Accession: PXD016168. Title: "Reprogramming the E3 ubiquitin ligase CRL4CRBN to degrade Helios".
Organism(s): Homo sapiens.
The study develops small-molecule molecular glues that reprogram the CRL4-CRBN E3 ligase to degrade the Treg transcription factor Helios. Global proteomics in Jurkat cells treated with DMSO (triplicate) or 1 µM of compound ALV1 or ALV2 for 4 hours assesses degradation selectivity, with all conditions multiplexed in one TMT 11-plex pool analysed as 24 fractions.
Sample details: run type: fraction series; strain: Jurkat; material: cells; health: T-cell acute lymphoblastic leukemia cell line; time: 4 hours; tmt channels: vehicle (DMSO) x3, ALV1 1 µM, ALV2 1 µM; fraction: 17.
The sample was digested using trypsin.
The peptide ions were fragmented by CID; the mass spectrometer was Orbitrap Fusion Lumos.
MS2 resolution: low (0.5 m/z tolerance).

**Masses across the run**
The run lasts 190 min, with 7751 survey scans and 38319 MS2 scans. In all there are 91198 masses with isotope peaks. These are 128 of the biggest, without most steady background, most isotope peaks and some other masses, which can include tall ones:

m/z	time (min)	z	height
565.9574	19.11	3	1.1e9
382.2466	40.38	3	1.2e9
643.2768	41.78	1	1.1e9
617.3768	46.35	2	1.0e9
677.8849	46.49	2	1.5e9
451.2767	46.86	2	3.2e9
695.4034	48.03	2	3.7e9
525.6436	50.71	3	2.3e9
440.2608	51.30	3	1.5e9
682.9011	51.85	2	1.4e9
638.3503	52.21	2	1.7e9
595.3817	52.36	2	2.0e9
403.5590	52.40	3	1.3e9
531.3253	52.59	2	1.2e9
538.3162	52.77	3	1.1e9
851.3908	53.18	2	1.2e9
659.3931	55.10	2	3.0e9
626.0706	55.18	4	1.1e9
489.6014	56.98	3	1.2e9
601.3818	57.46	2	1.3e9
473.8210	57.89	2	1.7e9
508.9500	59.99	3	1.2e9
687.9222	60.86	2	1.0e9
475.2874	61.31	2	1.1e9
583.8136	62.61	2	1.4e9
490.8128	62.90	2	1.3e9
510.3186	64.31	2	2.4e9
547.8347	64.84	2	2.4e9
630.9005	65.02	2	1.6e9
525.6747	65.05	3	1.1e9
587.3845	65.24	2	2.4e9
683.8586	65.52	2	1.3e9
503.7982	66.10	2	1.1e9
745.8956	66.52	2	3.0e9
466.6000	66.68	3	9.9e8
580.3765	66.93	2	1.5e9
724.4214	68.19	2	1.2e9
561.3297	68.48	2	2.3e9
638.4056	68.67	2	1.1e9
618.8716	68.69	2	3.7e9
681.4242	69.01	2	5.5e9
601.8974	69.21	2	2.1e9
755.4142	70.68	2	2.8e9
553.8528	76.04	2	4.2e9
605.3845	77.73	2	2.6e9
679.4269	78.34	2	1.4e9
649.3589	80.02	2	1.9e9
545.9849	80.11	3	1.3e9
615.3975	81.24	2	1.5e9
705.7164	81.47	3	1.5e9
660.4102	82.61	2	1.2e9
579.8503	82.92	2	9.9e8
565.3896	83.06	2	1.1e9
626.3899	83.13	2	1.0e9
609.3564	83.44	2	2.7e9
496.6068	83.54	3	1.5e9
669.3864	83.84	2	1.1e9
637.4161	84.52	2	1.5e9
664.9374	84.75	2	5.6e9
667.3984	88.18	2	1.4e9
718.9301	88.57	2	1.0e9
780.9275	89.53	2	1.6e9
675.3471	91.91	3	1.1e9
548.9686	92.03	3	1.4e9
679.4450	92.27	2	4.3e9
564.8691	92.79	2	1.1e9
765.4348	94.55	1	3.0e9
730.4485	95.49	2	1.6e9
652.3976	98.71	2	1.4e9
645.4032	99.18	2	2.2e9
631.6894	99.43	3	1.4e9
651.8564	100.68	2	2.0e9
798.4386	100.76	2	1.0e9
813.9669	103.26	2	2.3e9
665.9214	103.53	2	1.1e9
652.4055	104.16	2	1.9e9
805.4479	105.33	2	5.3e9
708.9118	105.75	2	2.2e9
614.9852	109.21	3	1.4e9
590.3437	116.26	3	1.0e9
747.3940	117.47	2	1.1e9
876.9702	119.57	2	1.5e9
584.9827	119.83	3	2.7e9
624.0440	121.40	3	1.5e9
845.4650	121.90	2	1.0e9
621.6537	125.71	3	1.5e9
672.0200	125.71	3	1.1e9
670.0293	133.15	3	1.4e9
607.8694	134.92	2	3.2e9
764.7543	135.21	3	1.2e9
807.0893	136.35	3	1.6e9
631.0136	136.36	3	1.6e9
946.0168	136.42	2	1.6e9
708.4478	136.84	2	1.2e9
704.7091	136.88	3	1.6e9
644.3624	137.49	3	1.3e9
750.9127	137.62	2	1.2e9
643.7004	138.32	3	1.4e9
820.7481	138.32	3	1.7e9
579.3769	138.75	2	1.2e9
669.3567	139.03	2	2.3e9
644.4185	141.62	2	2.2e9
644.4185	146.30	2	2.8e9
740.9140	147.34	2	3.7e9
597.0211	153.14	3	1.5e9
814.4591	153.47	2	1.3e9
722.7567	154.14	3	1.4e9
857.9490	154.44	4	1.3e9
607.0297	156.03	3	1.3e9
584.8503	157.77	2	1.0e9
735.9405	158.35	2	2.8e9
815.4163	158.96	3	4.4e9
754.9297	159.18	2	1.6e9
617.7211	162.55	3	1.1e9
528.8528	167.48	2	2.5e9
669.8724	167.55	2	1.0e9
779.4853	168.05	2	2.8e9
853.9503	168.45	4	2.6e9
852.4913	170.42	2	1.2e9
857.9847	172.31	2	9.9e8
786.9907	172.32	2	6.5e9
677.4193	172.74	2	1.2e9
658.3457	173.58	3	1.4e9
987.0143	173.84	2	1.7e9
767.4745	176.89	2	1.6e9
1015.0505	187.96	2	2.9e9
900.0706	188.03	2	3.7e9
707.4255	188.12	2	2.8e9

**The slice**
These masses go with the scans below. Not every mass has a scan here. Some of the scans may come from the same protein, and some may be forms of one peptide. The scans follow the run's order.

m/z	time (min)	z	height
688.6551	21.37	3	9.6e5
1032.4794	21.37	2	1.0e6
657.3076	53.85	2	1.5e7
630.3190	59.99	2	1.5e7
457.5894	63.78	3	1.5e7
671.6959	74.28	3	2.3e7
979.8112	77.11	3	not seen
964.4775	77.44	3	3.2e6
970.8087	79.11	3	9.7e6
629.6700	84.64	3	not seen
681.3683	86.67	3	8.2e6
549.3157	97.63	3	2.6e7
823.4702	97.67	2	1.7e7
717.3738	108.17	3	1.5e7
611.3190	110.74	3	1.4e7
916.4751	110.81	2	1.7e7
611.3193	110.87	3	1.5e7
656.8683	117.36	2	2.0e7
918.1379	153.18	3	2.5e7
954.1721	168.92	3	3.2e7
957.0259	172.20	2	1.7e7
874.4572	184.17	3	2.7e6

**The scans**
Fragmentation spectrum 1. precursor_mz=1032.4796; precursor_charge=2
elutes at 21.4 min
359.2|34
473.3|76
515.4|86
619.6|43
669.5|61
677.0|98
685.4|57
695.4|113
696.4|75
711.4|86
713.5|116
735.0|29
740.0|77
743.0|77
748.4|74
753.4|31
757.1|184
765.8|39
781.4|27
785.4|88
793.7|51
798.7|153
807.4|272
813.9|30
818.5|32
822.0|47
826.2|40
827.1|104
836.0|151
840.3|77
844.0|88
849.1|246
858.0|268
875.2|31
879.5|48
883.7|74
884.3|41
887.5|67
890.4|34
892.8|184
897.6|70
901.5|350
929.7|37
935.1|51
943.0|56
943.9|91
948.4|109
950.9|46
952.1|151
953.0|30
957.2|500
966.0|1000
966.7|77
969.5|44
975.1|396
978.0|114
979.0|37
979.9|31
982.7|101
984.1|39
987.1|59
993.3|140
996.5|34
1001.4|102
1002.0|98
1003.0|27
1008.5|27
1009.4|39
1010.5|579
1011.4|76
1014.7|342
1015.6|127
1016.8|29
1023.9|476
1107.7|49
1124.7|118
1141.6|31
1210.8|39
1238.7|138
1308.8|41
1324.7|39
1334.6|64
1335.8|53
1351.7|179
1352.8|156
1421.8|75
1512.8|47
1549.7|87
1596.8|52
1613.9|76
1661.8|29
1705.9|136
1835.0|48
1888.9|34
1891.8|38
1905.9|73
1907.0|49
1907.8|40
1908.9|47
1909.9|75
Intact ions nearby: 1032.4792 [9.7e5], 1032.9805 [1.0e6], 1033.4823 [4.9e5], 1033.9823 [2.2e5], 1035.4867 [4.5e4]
Potential peptides: {"[TMT6plex]-ERPTPSLNNNC[Carbamidomethyl]TTSED": "99%"}
Assignments: 826.2 (y7) | 1351.7 (y12) | 1549.7 (y14 +PT) | 1705.9 (y15 +R) | 359.2 (b1 +[TMT6plex]-E) | 515.4 (b2 +R) | 713.5 (b4 +PT) | 897.6 (b6 +PS) | 1010.5 (b7 +L) | 1124.7 (b8 +N) | 1238.7 (b9 +N) | 677.0 (b10 2+ +N) | 1512.8 (b11 +C[Carbamidomethyl]) | 757.1 (b11 2+) | 1613.9 (b12 +T) | 807.4 (b12 2+) | 858.0 (b13 2+ +T) | 901.5 (b14 2+ +S) | 966.0 (b15 2+ +E) | 1334.6 (y12-NH3) | 695.4 (b4-H2O) | 793.7 (b5-NH3) | 879.5 (b6-H2O) | 1107.7 (b8-NH3) | 1596.8 (b12-NH3) | 849.1 (b13-H2O 2+) | 957.2 (b15-H2O 2+) | 685.4 (a4) | 982.7 (a7) | 1210.8 (a9) | 1324.7 (a10) | 1023.9 (precursor-H2O 2+) | 1011.4 (b7 isotope)

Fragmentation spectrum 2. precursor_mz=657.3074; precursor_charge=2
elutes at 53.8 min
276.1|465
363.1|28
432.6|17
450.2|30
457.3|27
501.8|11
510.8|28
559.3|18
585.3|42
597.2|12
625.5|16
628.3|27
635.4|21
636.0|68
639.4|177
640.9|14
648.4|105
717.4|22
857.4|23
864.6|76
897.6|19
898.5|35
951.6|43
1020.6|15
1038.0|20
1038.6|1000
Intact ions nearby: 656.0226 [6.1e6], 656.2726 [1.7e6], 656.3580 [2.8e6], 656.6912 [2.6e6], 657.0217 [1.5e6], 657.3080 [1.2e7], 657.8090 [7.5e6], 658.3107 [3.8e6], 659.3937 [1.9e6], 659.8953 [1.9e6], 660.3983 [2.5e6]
Potential peptides: {"[TMT6plex]-INPYM[Oxidation]SSPC[Carbamidomethyl]": "99%"}
Assignments: 276.1 (y2 +PC[Carbamidomethyl]) | 363.1 (y3 +S) | 450.2 (y4 +S) | 857.4 (y7 +PYM[Oxidation]) | 457.3 (b2 +[TMT6plex]-IN) | 717.4 (b4 +PY) | 864.6 (b5 +M[Oxidation]) | 951.6 (b6 +S) | 1038.6 (b7 +S) | 1020.6 (b7-H2O) | 648.4 (precursor-H2O 2+)

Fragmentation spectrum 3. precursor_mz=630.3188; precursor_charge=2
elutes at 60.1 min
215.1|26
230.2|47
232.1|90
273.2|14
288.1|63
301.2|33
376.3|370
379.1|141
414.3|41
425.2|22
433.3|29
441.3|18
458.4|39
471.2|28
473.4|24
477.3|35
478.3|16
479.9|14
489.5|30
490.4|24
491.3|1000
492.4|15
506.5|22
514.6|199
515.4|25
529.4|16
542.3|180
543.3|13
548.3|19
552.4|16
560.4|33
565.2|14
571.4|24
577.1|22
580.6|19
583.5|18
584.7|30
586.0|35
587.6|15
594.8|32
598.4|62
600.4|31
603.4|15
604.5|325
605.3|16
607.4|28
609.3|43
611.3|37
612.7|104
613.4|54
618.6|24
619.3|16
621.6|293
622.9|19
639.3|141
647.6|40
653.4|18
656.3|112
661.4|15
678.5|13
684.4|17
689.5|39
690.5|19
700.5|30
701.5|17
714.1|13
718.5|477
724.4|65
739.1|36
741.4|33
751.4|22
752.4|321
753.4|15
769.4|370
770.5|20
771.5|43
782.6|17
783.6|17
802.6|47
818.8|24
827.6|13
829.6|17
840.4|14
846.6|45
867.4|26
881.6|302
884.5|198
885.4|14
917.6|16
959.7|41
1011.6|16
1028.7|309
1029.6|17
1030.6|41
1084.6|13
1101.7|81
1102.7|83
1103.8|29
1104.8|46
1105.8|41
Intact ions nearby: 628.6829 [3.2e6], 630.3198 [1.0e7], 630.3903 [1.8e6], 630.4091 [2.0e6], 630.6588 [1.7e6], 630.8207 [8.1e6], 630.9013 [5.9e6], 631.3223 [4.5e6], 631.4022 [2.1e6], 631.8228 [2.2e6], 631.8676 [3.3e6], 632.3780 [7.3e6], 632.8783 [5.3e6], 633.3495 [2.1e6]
Potential peptides: {"AC[Carbamidomethyl]FYNLDK[TMT6plex]": "99%"}
Assignments: 376.3 (y1 +K[TMT6plex]) | 491.3 (y2 +D) | 604.5 (y3 +L) | 718.5 (y4 +N) | 881.6 (y5 +Y) | 1028.7 (y6 +F) | 232.1 (b2 +AC[Carbamidomethyl]) | 379.1 (b3 +F) | 542.3 (b4 +Y) | 656.3 (b5 +N) | 769.4 (b6 +L) | 884.5 (b7 +D) | 473.4 (y2-H2O) | 700.5 (y4-H2O) | 639.3 (b5-NH3) | 751.4 (b6-H2O) | 752.4 (b6-NH3) | 867.4 (b7-NH3) | 741.4 (a6) | 621.6 (precursor-H2O 2+) | 492.4 (y2 isotope) | 543.3 (b4 isotope) | 605.3 (y3 isotope) | 753.4 (b6-NH3 isotope) | 770.5 (b6 isotope) | 885.4 (b7 isotope) | 1029.6 (y6 isotope)

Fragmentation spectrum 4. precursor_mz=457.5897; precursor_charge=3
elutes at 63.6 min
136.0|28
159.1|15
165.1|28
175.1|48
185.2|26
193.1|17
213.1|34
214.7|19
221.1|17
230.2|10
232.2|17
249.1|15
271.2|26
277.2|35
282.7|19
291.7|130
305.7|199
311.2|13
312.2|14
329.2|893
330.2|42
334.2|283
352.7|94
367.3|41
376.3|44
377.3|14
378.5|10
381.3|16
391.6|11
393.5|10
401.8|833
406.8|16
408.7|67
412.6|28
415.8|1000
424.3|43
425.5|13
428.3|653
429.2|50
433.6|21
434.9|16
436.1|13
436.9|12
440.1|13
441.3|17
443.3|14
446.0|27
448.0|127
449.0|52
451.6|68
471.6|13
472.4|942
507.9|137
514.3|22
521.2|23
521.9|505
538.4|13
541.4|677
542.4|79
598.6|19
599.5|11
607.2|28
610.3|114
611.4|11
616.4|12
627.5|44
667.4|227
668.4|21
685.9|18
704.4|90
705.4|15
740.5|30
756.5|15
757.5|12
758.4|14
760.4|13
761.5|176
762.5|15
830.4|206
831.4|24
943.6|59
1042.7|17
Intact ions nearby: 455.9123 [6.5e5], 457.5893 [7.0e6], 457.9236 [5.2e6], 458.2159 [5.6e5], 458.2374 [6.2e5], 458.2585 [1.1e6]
Potential peptides: {"[TMT6plex]-HGWGYLVPGR": "99%"}
Assignments: 175.1 (y1 +R) | 329.2 (y3 +PG) | 165.1 (y3 2+) | 428.3 (y4 +V) | 541.4 (y5 +L) | 271.2 (y5 2+) | 704.4 (y6 +Y) | 352.7 (y6 2+) | 761.5 (y7 +G) | 367.3 (b1 +[TMT6plex]-H) | 424.3 (b2 +G) | 610.3 (b3 +W) | 305.7 (b3 2+) | 667.4 (b4 +G) | 334.2 (b4 2+) | 830.4 (b5 +Y) | 415.8 (b5 2+) | 943.6 (b6 +L) | 472.4 (b6 2+) | 521.9 (b7 2+ +V) | 451.6 (precursor-H2O 3+) | 136.0 (Y immonium) | 425.5 (b2 isotope) | 429.2 (y4 isotope) | 542.4 (y5 isotope) | 611.4 (b3 isotope) | 668.4 (b4 isotope) | 705.4 (y6 isotope) | 762.5 (y7 isotope) | 831.4 (b5 isotope)

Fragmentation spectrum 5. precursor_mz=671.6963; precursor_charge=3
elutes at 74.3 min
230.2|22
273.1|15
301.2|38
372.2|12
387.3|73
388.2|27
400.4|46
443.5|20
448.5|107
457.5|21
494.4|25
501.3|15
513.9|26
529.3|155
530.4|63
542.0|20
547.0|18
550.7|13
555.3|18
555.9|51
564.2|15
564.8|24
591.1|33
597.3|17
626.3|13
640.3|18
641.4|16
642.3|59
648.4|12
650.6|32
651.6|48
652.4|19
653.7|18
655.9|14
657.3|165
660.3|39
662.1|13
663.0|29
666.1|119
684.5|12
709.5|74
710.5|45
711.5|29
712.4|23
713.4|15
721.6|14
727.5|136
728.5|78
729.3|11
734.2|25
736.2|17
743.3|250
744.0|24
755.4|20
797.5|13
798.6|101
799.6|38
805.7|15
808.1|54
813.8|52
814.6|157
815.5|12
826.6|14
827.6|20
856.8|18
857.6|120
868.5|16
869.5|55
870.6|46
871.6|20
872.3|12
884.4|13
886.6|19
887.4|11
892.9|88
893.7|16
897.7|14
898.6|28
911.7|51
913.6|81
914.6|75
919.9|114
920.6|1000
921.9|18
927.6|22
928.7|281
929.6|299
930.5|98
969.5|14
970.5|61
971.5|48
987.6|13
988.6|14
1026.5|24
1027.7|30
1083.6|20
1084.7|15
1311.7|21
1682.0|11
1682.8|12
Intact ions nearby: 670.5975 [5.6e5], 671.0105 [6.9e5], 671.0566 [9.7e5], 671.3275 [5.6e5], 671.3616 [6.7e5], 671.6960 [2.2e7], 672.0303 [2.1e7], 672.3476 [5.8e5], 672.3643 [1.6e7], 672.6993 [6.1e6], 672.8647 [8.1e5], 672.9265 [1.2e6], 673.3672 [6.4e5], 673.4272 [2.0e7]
Potential peptides: {"[TMT6plex]-AVEPTWLTASNARPDR": "99%"}
Assignments: 387.3 (y3 +PDR) | 886.6 (y8) | 987.6 (y9 +T) | 494.4 (y9 2+) | 743.3 (y13 2+) | 301.2 (b1 +[TMT6plex]-A) | 400.4 (b2 +V) | 529.3 (b3 +E) | 727.5 (b5 +PT) | 913.6 (b6 +W) | 1026.5 (b7 +L) | 919.9 (b15 2+) | 869.5 (y8-NH3) | 1083.6 (y10-NH3) | 709.5 (b5-H2O) | 591.1 (b9-H2O 2+) | 798.6 (y14-H2O 2+ or y7-NH3) | 666.1 (precursor-H2O 3+) | 388.2 (y3 isotope) | 530.4 (b3 isotope) | 887.4 (y8 isotope) | 1084.7 (y10-NH3 isotope)

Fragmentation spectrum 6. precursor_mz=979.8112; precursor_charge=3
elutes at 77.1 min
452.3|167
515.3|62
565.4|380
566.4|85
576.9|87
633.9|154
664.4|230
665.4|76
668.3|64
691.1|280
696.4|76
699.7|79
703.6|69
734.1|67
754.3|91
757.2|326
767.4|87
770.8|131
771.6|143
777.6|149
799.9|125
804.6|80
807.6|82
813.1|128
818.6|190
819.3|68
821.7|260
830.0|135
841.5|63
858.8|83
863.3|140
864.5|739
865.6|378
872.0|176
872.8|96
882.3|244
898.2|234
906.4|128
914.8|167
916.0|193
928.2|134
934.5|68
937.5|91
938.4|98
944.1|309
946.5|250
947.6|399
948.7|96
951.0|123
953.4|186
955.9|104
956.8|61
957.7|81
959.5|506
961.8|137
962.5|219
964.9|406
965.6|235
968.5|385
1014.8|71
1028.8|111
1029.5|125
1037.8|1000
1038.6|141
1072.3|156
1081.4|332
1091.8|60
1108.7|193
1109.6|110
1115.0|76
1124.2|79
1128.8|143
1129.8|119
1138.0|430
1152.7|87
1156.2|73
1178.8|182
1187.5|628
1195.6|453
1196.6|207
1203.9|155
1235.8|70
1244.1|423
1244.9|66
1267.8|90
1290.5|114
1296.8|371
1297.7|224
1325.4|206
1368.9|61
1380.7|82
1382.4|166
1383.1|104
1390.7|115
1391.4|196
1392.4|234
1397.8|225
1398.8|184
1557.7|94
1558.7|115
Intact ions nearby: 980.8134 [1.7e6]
Potential peptides: {"[TMT6plex]-ERPTPS[Formyl]LNNNC[Carbamidomethyl]TTSEDSLVLYNR": "75%", "[TMT6plex]-ERPT[Formyl]PSLNNNC[Carbamidomethyl]TTSEDSLVLYNR": "15%", "something unlisted": "10%"}
The fragments leave the site open.
Assignments, taking the likeliest candidate: 452.3 (y3 +YNR) | 565.4 (y4 +L) | 664.4 (y5 +V) | 777.6 (y6 +L) | 864.5 (y7 +S) | 1108.7 (y9 +ED) | 1195.6 (y10 +S) | 1296.8 (y11 +T) | 1397.8 (y12 +T) | 699.7 (y12 2+) | 1557.7 (y13 +C[Carbamidomethyl]) | 1290.5 (y22 2+) | 515.3 (b2 +[TMT6plex]-ER) | 1038.6 (b7) | 1152.7 (b8 +N) | 576.9 (b8 2+) | 633.9 (b9 2+ +N) | 1380.7 (b10 +N) | 821.7 (b12 2+ +C[Carbamidomethyl]T) | 872.0 (b13 2+ +T) | 1037.8 (b16 2+ +SED) | 1081.4 (b17 2+ +S) | 1138.0 (b18 2+ +L) | 1187.5 (b19 2+ +V) | 1244.1 (b20 2+ +L) | 1325.4 (b21 2+ +Y) | 1382.4 (b22 2+ +N) | 962.5 (y8-NH3) | 696.4 (b4-NH3) | 691.1 (b10 2+ or y12-NH3 2+) | 566.4 (y4 isotope) | 665.4 (y5 isotope) | 865.6 (y7 isotope) | 1109.6 (y9 isotope) | 1196.6 (y10 isotope) | 1297.7 (y11 isotope) | 1398.8 (y12 isotope)

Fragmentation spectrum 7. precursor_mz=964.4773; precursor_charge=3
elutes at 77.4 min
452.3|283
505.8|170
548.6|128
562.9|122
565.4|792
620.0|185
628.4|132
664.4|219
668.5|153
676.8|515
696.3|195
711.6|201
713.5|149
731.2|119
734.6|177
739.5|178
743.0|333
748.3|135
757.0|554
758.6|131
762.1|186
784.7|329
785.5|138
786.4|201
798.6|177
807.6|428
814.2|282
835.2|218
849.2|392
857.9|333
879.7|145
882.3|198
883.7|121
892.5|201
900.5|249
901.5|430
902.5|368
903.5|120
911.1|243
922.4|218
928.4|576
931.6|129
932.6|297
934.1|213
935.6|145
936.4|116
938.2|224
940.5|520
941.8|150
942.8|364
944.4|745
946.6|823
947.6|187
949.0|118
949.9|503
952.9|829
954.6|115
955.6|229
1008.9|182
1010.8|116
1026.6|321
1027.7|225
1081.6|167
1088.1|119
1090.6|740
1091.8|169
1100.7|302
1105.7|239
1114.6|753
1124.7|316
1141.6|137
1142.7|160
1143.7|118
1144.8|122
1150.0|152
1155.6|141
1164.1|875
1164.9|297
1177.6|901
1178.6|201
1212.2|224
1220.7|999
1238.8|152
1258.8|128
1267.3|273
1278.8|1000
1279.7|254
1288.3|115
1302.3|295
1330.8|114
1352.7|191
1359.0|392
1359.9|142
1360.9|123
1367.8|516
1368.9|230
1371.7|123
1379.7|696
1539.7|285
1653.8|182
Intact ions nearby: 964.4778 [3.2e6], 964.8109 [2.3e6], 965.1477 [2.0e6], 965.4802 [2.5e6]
Potential peptides: {"[TMT6plex]-ERPTPSLNNNC[Carbamidomethyl]TTSED[Dehydrated]SLVLYNR": "45%", "[TMT6plex]-ERPTPSLNNNC[Carbamidomethyl]TTSEDS[Dehydrated]LVLYNR": "25%", "[TMT6plex]-ERPTPSLNNNC[Carbamidomethyl]TTS[Dehydrated]EDSLVLYNR": "10%", "[TMT6plex]-ERPTPSLNNNC[Carbamidomethyl]TTSE[Dehydrated]DSLVLYNR": "10%", "something unlisted": "10%"}
The fragments leave the site open.
Assignments, taking the likeliest candidate: 452.3 (y3 +YNR) | 565.4 (y4 +L) | 664.4 (y5 +V) | 1090.6 (y9) | 1177.6 (y10 +S) | 1278.8 (y11 +T) | 1379.7 (y12 +T) | 1539.7 (y13 +C[Carbamidomethyl]) | 1653.8 (y14 +N) | 941.8 (y16 2+ +NN) | 1267.3 (y22 2+) | 713.5 (b4) | 1010.8 (b7 +PSL) | 1124.7 (b8 +N) | 562.9 (b8 2+) | 1238.8 (b9 +N) | 620.0 (b9 2+) | 1352.7 (b10 +N) | 676.8 (b10 2+) | 757.0 (b11 2+ +C[Carbamidomethyl]) | 807.6 (b12 2+ +T) | 857.9 (b13 2+ +T) | 901.5 (b14 2+ +S) | 1114.6 (b18 2+) | 1164.1 (b19 2+ +V) | 1302.3 (b21 2+ +LY) | 1359.0 (b22 2+ +N) | 798.6 (b12-H2O 2+) | 892.5 (b14-H2O 2+) | 1105.7 (b18-H2O 2+) | 1220.7 (b20 2+ or b9-H2O) | 1178.6 (y10 isotope) | 1279.7 (y11 isotope)

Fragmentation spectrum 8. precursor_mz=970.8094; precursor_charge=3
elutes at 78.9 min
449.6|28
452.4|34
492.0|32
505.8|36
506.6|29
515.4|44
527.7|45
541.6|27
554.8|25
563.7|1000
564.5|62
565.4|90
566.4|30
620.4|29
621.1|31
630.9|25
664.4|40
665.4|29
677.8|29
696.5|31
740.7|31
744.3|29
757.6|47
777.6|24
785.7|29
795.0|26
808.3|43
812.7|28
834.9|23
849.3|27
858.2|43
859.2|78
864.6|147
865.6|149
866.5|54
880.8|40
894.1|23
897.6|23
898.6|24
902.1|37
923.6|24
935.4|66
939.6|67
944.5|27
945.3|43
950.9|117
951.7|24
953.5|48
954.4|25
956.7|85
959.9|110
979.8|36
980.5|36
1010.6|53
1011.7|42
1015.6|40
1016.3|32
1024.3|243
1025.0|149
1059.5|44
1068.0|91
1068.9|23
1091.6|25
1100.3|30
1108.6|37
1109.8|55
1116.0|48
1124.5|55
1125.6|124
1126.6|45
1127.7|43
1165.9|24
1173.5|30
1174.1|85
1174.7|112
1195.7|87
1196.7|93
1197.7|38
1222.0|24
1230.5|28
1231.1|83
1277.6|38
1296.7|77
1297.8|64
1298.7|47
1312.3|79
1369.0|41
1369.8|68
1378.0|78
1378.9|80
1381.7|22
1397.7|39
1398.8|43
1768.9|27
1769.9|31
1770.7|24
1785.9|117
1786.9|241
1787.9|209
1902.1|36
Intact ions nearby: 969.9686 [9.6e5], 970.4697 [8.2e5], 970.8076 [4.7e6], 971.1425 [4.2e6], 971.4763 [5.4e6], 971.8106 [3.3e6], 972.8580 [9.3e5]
Relative to scan 1, the neutral mass is about 846.46 Da heavier. Shared peaks include that scan's b2, b6, b7 and b11 2+.
Potential peptides: {"[TMT6plex]-ERPTPSLN[Deamidated]NNC[Carbamidomethyl]TTSEDSLVLYNR": "85%", "something unlisted": "15%"}
Assignments: 452.4 (y3 +YNR) | 565.4 (y4 +L) | 664.4 (y5 +V) | 777.6 (y6 +L) | 864.6 (y7 +S) | 1195.7 (y10 +SED) | 1296.7 (y11 +T) | 1397.7 (y12 +T) | 1785.9 (y15 +NNC[Carbamidomethyl]) | 950.9 (y16 2+ +N[Deamidated]) | 515.4 (b2 +[TMT6plex]-ER) | 897.6 (b6) | 1010.6 (b7 +L) | 1125.6 (b8 +N[Deamidated]) | 563.7 (b8 2+) | 620.4 (b9 2+ +N) | 757.6 (b11 2+ +NC[Carbamidomethyl]) | 902.1 (b14 2+ +TTS) | 1024.3 (b16 2+ +ED) | 1091.6 (y9-NH3) | 696.5 (b4-NH3) | 566.4 (y4 isotope) | 1011.7 (b7 isotope) | 1126.6 (b8 isotope) | 1297.8 (y11 isotope)

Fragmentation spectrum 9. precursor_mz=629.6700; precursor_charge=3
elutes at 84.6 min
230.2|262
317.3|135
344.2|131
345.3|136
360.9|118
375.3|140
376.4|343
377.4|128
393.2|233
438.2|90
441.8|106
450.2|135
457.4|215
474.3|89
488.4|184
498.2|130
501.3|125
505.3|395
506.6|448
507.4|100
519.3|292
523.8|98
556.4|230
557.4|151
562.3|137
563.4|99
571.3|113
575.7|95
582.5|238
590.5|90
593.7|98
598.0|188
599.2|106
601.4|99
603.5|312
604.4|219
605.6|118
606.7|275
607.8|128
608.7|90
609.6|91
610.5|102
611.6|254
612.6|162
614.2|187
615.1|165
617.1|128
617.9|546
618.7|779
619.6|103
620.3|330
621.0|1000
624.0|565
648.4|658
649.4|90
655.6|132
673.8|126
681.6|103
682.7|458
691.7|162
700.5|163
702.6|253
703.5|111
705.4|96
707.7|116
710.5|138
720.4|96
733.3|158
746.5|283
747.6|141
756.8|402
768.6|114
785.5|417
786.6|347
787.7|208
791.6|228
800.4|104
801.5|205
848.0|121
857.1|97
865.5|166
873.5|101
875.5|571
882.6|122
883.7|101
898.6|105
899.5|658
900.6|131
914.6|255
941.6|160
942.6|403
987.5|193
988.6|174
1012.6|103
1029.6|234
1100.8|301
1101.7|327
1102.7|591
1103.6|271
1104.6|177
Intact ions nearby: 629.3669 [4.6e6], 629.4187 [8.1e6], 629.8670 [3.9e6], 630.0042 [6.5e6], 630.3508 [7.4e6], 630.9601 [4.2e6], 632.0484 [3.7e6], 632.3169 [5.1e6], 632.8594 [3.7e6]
Potential peptides: {"[TMT6plex]-TSTINELNHC[Carbamidomethyl]LSLR": "99%"}
Assignments: 375.3 (y3 +SLR) | 488.4 (y4 +L) | 648.4 (y5 +C[Carbamidomethyl]) | 785.5 (y6 +H) | 899.5 (y7 +N) | 1012.6 (y8 +L) | 571.3 (y9 2+ +E) | 519.3 (b3 +[TMT6plex]-TST) | 746.5 (b5 +IN) | 875.5 (b6 +E) | 1102.7 (b8 +LN) | 620.3 (b9 2+ +H) | 700.5 (b10 2+ +C[Carbamidomethyl]) | 756.8 (b11 2+ +L) | 800.4 (b12 2+ +S) | 857.1 (b13 2+ +L) | 624.0 (precursor-H2O 3+) | 649.4 (y5 isotope) | 747.6 (b5 isotope) | 900.6 (y7 isotope) | 1103.6 (b8 isotope)

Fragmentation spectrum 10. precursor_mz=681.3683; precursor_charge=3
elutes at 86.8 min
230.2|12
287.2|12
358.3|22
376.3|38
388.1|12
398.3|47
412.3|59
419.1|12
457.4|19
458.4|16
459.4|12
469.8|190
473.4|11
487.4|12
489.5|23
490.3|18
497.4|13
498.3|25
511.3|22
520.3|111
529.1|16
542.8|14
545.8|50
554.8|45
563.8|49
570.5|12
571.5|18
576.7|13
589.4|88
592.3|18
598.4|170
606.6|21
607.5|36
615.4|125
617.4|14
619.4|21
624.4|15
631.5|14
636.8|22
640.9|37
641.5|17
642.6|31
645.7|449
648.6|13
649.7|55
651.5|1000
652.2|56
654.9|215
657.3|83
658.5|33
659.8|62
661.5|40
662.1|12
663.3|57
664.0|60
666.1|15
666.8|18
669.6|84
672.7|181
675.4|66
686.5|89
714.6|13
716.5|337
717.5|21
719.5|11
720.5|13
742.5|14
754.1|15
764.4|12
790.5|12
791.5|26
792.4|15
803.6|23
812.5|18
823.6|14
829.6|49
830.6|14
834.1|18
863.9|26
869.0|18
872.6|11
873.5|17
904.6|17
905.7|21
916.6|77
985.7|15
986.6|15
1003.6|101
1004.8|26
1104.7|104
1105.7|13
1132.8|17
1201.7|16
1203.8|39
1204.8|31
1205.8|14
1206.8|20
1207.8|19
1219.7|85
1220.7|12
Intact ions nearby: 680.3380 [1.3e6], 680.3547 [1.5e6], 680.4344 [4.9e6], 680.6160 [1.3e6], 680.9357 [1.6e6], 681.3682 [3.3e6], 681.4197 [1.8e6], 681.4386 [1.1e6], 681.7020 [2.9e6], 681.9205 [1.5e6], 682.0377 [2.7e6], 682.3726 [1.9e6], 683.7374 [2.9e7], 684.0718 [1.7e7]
Potential peptides: {"[TMT6plex]-GSLQAHDTSSLPTVIMR": "99%"}
Assignments: 619.4 (y5) | 716.5 (y6 +P) | 829.6 (y7 +L) | 916.6 (y8 +S) | 1003.6 (y9 +S) | 1104.7 (y10 +T) | 1219.7 (y11 +D) | 615.4 (b4) | 686.5 (b5 +A) | 412.3 (b6 2+ +H) | 469.8 (b7 2+ +D) | 520.3 (b8 2+ +T) | 563.8 (b9 2+ +S) | 607.5 (b10 2+ +S) | 664.0 (b11 2+ +L) | 511.3 (b8-H2O 2+) | 554.8 (b9-H2O 2+) | 654.9 (b11-H2O 2+) | 803.6 (b14-H2O 2+) | 598.4 (b4-NH3 or b10-H2O 2+) | 717.5 (y6 isotope) | 830.6 (y7 isotope) | 1004.8 (y9 isotope) | 1105.7 (y10 isotope) | 1220.7 (y11 isotope)

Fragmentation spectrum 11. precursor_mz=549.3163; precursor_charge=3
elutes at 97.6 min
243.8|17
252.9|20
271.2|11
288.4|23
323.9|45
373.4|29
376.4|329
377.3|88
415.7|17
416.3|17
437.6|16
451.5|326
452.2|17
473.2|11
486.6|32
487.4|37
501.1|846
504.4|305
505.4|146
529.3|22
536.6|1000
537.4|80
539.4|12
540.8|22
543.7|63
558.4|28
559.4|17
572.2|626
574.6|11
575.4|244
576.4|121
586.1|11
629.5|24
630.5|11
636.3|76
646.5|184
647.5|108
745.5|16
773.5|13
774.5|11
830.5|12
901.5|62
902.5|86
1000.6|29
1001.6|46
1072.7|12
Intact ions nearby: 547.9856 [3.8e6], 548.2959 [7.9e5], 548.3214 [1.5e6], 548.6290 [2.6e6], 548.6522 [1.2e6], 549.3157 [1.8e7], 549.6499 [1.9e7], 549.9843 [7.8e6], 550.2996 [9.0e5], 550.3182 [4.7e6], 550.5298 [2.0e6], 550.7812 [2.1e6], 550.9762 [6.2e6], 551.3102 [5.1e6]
Potential peptides: {"[TMT6plex]-SPDPFGAVAAQK[TMT6plex]": "99%"}
Assignments: 376.4 (y1 +K[TMT6plex]) | 504.4 (y2 +Q) | 252.9 (y2 2+) | 575.4 (y3 +A) | 288.4 (y3 2+) | 646.5 (y4 +A) | 323.9 (y4 2+) | 373.4 (y5 2+ +V) | 529.3 (b3 +[TMT6plex]-SPD) | 773.5 (b5 +PF) | 830.5 (b6 +G) | 901.5 (b7 +A) | 451.5 (b7 2+) | 1000.6 (b8 +V) | 501.1 (b8 2+) | 536.6 (b9 2+ +A) | 572.2 (b10 2+ +A) | 487.4 (y2-NH3) | 558.4 (y3-NH3) | 629.5 (y4-NH3) | 543.7 (precursor-H2O 3+) | 377.3 (y1 isotope) | 576.4 (y3 isotope) | 630.5 (y4-NH3 isotope)

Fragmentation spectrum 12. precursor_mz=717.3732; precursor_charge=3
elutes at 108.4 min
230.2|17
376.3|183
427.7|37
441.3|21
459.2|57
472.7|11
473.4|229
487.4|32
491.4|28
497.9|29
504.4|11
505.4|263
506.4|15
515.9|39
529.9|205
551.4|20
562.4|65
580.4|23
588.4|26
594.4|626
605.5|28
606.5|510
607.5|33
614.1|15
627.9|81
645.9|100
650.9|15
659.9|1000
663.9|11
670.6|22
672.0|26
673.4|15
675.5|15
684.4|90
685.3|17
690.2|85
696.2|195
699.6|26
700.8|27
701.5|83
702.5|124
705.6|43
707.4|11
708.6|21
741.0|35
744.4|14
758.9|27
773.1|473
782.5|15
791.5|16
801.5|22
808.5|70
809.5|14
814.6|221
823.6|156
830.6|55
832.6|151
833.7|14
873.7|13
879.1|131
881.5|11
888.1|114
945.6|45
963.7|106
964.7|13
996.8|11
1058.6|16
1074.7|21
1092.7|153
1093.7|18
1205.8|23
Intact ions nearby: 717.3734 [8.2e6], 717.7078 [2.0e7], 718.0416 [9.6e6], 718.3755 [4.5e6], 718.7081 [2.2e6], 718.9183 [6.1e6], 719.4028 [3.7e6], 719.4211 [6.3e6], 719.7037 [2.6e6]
Potential peptides: {"[TMT6plex]-M[Oxidation]SSPC[Carbamidomethyl]HIEMILTEK[TMT6plex]": "99%"}
Assignments: 376.3 (y1 +K[TMT6plex]) | 505.4 (y2 +E) | 606.5 (y3 +T) | 832.6 (y5 +IL) | 963.7 (y6 +M) | 1092.7 (y7 +E) | 1205.8 (y8 +I) | 672.0 (y9 2+ +H) | 551.4 (b3 +[TMT6plex]-M[Oxidation]SS) | 808.5 (b5 +PC[Carbamidomethyl]) | 945.6 (b6 +H) | 473.4 (b6 2+) | 1058.6 (b7 +I) | 529.9 (b7 2+) | 594.4 (b8 2+ +E) | 659.9 (b9 2+ +M) | 773.1 (b11 2+ +IL) | 823.6 (b12 2+ +T) | 487.4 (y2-H2O) | 588.4 (y3-H2O) | 701.5 (y4-H2O) | 702.5 (y4-NH3) | 1074.7 (y7-H2O) | 814.6 (y5-H2O or b12-H2O 2+) | 506.4 (y2 isotope) | 607.5 (y3 isotope) | 809.5 (b5 isotope) | 833.7 (y5 isotope) | 964.7 (y6 isotope) | 1093.7 (y7 isotope)

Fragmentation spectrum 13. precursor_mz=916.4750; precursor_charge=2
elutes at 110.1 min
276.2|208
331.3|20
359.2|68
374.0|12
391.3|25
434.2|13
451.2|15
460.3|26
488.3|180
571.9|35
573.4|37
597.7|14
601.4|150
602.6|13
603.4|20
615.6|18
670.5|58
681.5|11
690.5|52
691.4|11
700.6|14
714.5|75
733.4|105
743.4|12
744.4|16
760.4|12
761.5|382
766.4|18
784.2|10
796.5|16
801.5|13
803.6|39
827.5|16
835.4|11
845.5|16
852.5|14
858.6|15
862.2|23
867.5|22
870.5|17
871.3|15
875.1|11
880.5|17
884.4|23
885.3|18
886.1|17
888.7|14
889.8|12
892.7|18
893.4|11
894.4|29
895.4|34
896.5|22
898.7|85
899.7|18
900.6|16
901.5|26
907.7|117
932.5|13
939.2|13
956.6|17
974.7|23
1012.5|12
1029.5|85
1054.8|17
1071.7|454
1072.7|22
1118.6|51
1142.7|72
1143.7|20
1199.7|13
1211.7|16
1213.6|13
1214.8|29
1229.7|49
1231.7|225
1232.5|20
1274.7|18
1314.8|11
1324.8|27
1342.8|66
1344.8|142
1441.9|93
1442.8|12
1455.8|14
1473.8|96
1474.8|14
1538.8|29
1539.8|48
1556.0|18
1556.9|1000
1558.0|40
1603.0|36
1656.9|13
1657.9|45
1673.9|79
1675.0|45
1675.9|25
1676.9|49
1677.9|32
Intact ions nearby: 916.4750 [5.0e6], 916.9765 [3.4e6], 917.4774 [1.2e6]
Potential peptides: {"[TMT6plex]-EELC[Carbamidomethyl]PGNLSLVDTR": "99%"}
Assignments: 276.2 (y2 +TR) | 391.3 (y3 +D) | 603.4 (y5 +LV) | 690.5 (y6 +S) | 803.6 (y7 +L) | 974.7 (y9 +GN) | 1071.7 (y10 +P) | 1231.7 (y11 +C[Carbamidomethyl]) | 1344.8 (y12 +L) | 1473.8 (y13 +E) | 359.2 (b1 +[TMT6plex]-E) | 488.3 (b2 +E) | 601.4 (b3 +L) | 761.5 (b4 +C[Carbamidomethyl]) | 1029.5 (b7 +PGN) | 1142.7 (b8 +L) | 1229.7 (b9 +S) | 1342.8 (b10 +L) | 1441.9 (b11 +V) | 1556.9 (b12 +D) | 1657.9 (b13 +T) | 1214.8 (y11-NH3) | 1324.8 (b10-H2O) | 1538.8 (b12-H2O) | 1539.8 (b12-NH3) | 331.3 (a1) | 460.3 (a2) | 573.4 (a3) | 733.4 (a4) | 907.7 (precursor-H2O 2+) | 602.6 (b3 isotope) | 691.4 (y6 isotope) | 1072.7 (y10 isotope) | 1143.7 (b8 isotope) | 1232.5 (y11 isotope) | 1442.8 (b11 isotope) | 1474.8 (y13 isotope) | 1558.0 (b12 isotope)

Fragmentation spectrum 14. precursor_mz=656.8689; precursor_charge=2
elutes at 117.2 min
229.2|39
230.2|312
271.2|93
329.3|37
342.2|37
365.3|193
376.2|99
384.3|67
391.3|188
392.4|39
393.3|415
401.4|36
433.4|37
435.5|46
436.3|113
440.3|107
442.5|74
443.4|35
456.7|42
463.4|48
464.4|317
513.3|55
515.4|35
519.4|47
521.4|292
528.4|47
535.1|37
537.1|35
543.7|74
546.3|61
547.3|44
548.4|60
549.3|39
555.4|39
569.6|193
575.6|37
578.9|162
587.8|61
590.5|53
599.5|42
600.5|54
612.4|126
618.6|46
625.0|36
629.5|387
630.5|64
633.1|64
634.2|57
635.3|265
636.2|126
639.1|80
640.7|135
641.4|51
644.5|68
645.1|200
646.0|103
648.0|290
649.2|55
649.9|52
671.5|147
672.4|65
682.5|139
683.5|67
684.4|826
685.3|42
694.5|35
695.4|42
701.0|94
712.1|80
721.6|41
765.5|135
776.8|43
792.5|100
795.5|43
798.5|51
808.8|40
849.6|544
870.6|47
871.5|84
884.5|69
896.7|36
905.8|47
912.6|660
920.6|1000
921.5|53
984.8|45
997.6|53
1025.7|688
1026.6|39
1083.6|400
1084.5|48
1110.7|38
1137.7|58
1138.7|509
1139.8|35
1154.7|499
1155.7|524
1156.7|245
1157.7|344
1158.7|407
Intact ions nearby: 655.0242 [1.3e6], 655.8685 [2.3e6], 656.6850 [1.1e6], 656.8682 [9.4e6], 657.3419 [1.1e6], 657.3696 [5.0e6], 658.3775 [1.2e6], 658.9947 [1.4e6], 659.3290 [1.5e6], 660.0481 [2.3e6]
Potential peptides: {"[TMT6plex]-YAGYPMLIR": "99%"}
Assignments: 401.4 (y3 +LIR) | 629.5 (y5 +PM) | 792.5 (y6 +Y) | 849.6 (y7 +G) | 920.6 (y8 +A) | 393.3 (b1 +[TMT6plex]-Y) | 464.4 (b2 +A) | 521.4 (b3 +G) | 684.4 (b4 +Y) | 912.6 (b6 +PM) | 1025.7 (b7 +L) | 1138.7 (b8 +I) | 271.2 (y2-NH3) | 384.3 (y3-NH3) | 515.4 (y4-NH3) | 612.4 (y5-NH3) | 365.3 (a1) | 436.3 (a2) | 884.5 (a6) | 997.6 (a7) | 1110.7 (a8) | 648.0 (precursor-H2O 2+) | 630.5 (y5 isotope) | 685.3 (b4 isotope) | 921.5 (y8 isotope) | 1026.6 (b7 isotope) | 1139.8 (b8 isotope)

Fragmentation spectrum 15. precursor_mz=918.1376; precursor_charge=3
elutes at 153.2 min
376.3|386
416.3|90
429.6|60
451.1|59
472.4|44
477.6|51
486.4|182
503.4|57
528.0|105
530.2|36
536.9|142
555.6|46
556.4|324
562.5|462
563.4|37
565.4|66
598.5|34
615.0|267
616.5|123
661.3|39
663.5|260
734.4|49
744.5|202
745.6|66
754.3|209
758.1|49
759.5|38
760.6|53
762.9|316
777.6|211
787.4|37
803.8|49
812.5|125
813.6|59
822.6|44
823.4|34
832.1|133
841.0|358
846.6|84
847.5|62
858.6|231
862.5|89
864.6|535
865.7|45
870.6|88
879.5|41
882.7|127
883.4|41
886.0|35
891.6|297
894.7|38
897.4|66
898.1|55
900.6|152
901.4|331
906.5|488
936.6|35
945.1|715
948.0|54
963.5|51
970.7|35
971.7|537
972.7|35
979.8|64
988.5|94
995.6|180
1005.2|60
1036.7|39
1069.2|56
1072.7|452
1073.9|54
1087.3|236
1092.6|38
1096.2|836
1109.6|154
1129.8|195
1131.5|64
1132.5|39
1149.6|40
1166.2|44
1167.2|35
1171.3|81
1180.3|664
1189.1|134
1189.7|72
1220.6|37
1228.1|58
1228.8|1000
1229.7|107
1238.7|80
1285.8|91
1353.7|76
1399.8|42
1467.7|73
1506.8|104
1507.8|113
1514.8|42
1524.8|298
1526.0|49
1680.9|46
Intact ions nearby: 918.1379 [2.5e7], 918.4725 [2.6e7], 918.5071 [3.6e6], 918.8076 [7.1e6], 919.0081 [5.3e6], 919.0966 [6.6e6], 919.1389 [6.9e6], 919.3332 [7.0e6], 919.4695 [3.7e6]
Potential peptides: {"[TMT6plex]-SVSIQNITGVGNDENMSNTWK[TMT6plex]": "99%"}
Assignments: 376.3 (y1 +K[TMT6plex]) | 562.5 (y2 +W) | 663.5 (y3 +T) | 777.6 (y4 +N) | 864.6 (y5 +S) | 995.6 (y6 +M) | 1109.6 (y7 +N) | 1238.7 (y8 +E) | 1353.7 (y9 +D) | 1467.7 (y10 +N) | 734.4 (y10 2+) | 1524.8 (y11 +G) | 762.9 (y11 2+) | 812.5 (y12 2+ +V) | 1680.9 (y13 +G) | 841.0 (y13 2+) | 891.6 (y14 2+ +T) | 948.0 (y15 2+ +I) | 1005.2 (y16 2+ +N) | 1069.2 (y17 2+ +Q) | 416.3 (b2 +[TMT6plex]-SV) | 503.4 (b3 +S) | 616.5 (b4 +I) | 744.5 (b5 +Q) | 858.6 (b6 +N) | 971.7 (b7 +I) | 1072.7 (b8 +T) | 536.9 (b8 2+) | 1129.8 (b9 +G) | 1228.8 (b10 +V) | 615.0 (b10 2+) | 1285.8 (b11 +G) | 1399.8 (b12 +N) | 1514.8 (b13 +D) | 758.1 (b13 2+) | 822.6 (b14 2+ +E) | 879.5 (b15 2+ +N) | 945.1 (b16 2+ +M) | 988.5 (b17 2+ +S) | 1096.2 (b19 2+ +NT) | 1189.1 (b20 2+ +W) | 759.5 (y4-H2O) | 760.6 (y4-NH3) | 846.6 (y5-H2O) | 1092.6 (y7-NH3) | 1506.8 (y11-H2O) | 1507.8 (y11-NH3) | 832.1 (y13-H2O 2+) | 882.7 (y14-H2O 2+) | 598.5 (b4-H2O) | 870.6 (b15-H2O 2+) | 1087.3 (b19-H2O 2+) | 1180.3 (b20-H2O 2+) | 486.4 (b7 2+ or b3-NH3) | 563.4 (y2 isotope) | 745.6 (b5 isotope) | 865.7 (y5 isotope) | 972.7 (b7 isotope) | 1073.9 (b8 isotope) | 1229.7 (b10 isotope)

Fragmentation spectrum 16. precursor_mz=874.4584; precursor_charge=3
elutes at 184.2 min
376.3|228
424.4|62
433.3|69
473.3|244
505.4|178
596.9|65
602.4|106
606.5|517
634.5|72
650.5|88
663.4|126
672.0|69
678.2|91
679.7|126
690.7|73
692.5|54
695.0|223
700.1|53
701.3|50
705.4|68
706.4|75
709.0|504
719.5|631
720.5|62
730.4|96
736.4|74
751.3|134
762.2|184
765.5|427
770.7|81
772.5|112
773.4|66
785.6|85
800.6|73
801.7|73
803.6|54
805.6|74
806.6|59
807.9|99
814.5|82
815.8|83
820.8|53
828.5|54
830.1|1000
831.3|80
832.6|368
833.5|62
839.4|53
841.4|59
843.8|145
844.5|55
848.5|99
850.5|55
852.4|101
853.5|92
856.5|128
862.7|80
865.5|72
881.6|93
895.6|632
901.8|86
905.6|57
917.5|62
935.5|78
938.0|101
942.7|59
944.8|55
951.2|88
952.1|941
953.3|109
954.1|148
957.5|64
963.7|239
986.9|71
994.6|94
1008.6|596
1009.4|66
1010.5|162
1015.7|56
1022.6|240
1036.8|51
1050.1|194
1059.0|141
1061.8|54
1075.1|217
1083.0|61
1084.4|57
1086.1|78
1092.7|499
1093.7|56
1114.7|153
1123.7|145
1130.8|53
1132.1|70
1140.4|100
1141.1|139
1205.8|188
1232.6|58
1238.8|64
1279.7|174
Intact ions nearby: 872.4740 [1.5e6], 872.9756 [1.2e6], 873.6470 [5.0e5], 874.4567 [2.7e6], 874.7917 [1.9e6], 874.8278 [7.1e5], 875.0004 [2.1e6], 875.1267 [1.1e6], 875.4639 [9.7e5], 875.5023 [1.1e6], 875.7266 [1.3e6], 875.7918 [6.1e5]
Relative to scan 12, the neutral mass is about 471.26 Da heavier. The peaks in common include scan 12's y1, y2, y3, y5, y6, y7, y8 and y9 2+. Shifted by that mass, divided by the ion's charge: that scan's b3 to 1022.6 (b7 here), b5 to 1279.7 (b9 here), b6 2+ to 709.0 (b10 2+ here), b7 2+ to 765.5 (b11 2+ here), b8 2+ to 830.1 (b12 2+ here).
Potential peptides: {"[TMT6plex]-INPYMSSPC[Carbamidomethyl]HIEMILTEK[TMT6plex]": "99%"}
Assignments: 376.3 (y1 +K[TMT6plex]) | 505.4 (y2 +E) | 606.5 (y3 +T) | 719.5 (y4 +L) | 832.6 (y5 +I) | 963.7 (y6 +M) | 1092.7 (y7 +E) | 1205.8 (y8 +I) | 672.0 (y9 2+ +H) | 800.6 (y11 2+ +PC[Carbamidomethyl]) | 1140.4 (y17 2+) | 848.5 (b5) | 935.5 (b6 +S) | 1022.6 (b7 +S) | 1279.7 (b9 +PC[Carbamidomethyl]) | 709.0 (b10 2+ +H) | 765.5 (b11 2+ +I) | 830.1 (b12 2+ +E) | 895.6 (b13 2+ +M) | 952.1 (b14 2+ +I) | 1008.6 (b15 2+ +L) | 1059.0 (b16 2+ +T) | 1123.7 (b17 2+ +E) | 1050.1 (b16-H2O 2+) | 1114.7 (b17-H2O 2+) | 994.6 (a7) | 720.5 (y4 isotope) | 833.5 (y5 isotope) | 1093.7 (y7 isotope)

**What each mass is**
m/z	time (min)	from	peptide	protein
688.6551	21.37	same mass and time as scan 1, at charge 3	[TMT6plex]-ERPTPSLNNNC[Carbamidomethyl]TTSED	EPRS1
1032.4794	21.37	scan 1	[TMT6plex]-ERPTPSLNNNC[Carbamidomethyl]TTSED	EPRS1
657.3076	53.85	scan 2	[TMT6plex]-INPYM[Oxidation]SSPC[Carbamidomethyl]	RPL17
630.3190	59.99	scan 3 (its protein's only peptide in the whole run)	AC[Carbamidomethyl]FYNLDK[TMT6plex]	RBM17 (rests on one peptide)
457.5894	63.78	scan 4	[TMT6plex]-HGWGYLVPGR	POLG
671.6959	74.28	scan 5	[TMT6plex]-AVEPTWLTASNARPDR	POLG
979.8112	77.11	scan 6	[TMT6plex]-ERPTPS[Formyl]LNNNC[Carbamidomethyl]TTSEDSLVLYNR (site uncertain)	EPRS1
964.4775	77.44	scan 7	[TMT6plex]-ERPTPSLNNNC[Carbamidomethyl]TTSED[Dehydrated]SLVLYNR (site uncertain)	EPRS1
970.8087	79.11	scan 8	[TMT6plex]-ERPTPSLN[Deamidated]NNC[Carbamidomethyl]TTSEDSLVLYNR	EPRS1
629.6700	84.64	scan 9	[TMT6plex]-TSTINELNHC[Carbamidomethyl]LSLR	EPRS1
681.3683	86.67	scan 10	[TMT6plex]-GSLQAHDTSSLPTVIMR	AKAP13
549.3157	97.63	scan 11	[TMT6plex]-SPDPFGAVAAQK[TMT6plex]	TSC22D4
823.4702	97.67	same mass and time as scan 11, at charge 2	[TMT6plex]-SPDPFGAVAAQK[TMT6plex]	TSC22D4
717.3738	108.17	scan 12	[TMT6plex]-M[Oxidation]SSPC[Carbamidomethyl]HIEMILTEK[TMT6plex]	RPL17
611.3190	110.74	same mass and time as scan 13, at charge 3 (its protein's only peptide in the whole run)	[TMT6plex]-EELC[Carbamidomethyl]PGNLSLVDTR	RSBN1L (rests on one peptide)
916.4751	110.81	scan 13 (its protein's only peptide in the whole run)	[TMT6plex]-EELC[Carbamidomethyl]PGNLSLVDTR	RSBN1L (rests on one peptide)
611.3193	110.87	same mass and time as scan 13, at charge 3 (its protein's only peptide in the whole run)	[TMT6plex]-EELC[Carbamidomethyl]PGNLSLVDTR	RSBN1L (rests on one peptide)
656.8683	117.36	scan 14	[TMT6plex]-YAGYPMLIR	DNAJC13
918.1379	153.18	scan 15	[TMT6plex]-SVSIQNITGVGNDENMSNTWK[TMT6plex]	AKAP13
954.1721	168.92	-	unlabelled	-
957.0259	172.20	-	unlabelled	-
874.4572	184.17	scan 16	[TMT6plex]-INPYMSSPC[Carbamidomethyl]HIEMILTEK[TMT6plex]	RPL17

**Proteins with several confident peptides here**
- Scans 1, 6, 7, 8 and 9: 3 peptides of Bifunctional glutamate/proline--tRNA ligase (EPRS1, P07814). These scans cover residues 96-109 and 734-756 of its 1512 residues.
- Scans 2, 12 and 16: 3 peptides of Large ribosomal subunit protein uL22 (RPL17, P18621). These scans cover residues 136-153 of its 184 residues.
- Scans 4 and 5: 2 peptides of DNA polymerase subunit gamma-1 (POLG, P54098). These scans cover residues 618-627 and 854-869 of its 1239 residues.
- Scans 10 and 15: 2 peptides of A-kinase anchor protein 13 (AKAP13, Q12802). These scans cover residues 1848-1864 and 1904-1924 of its 2813 residues.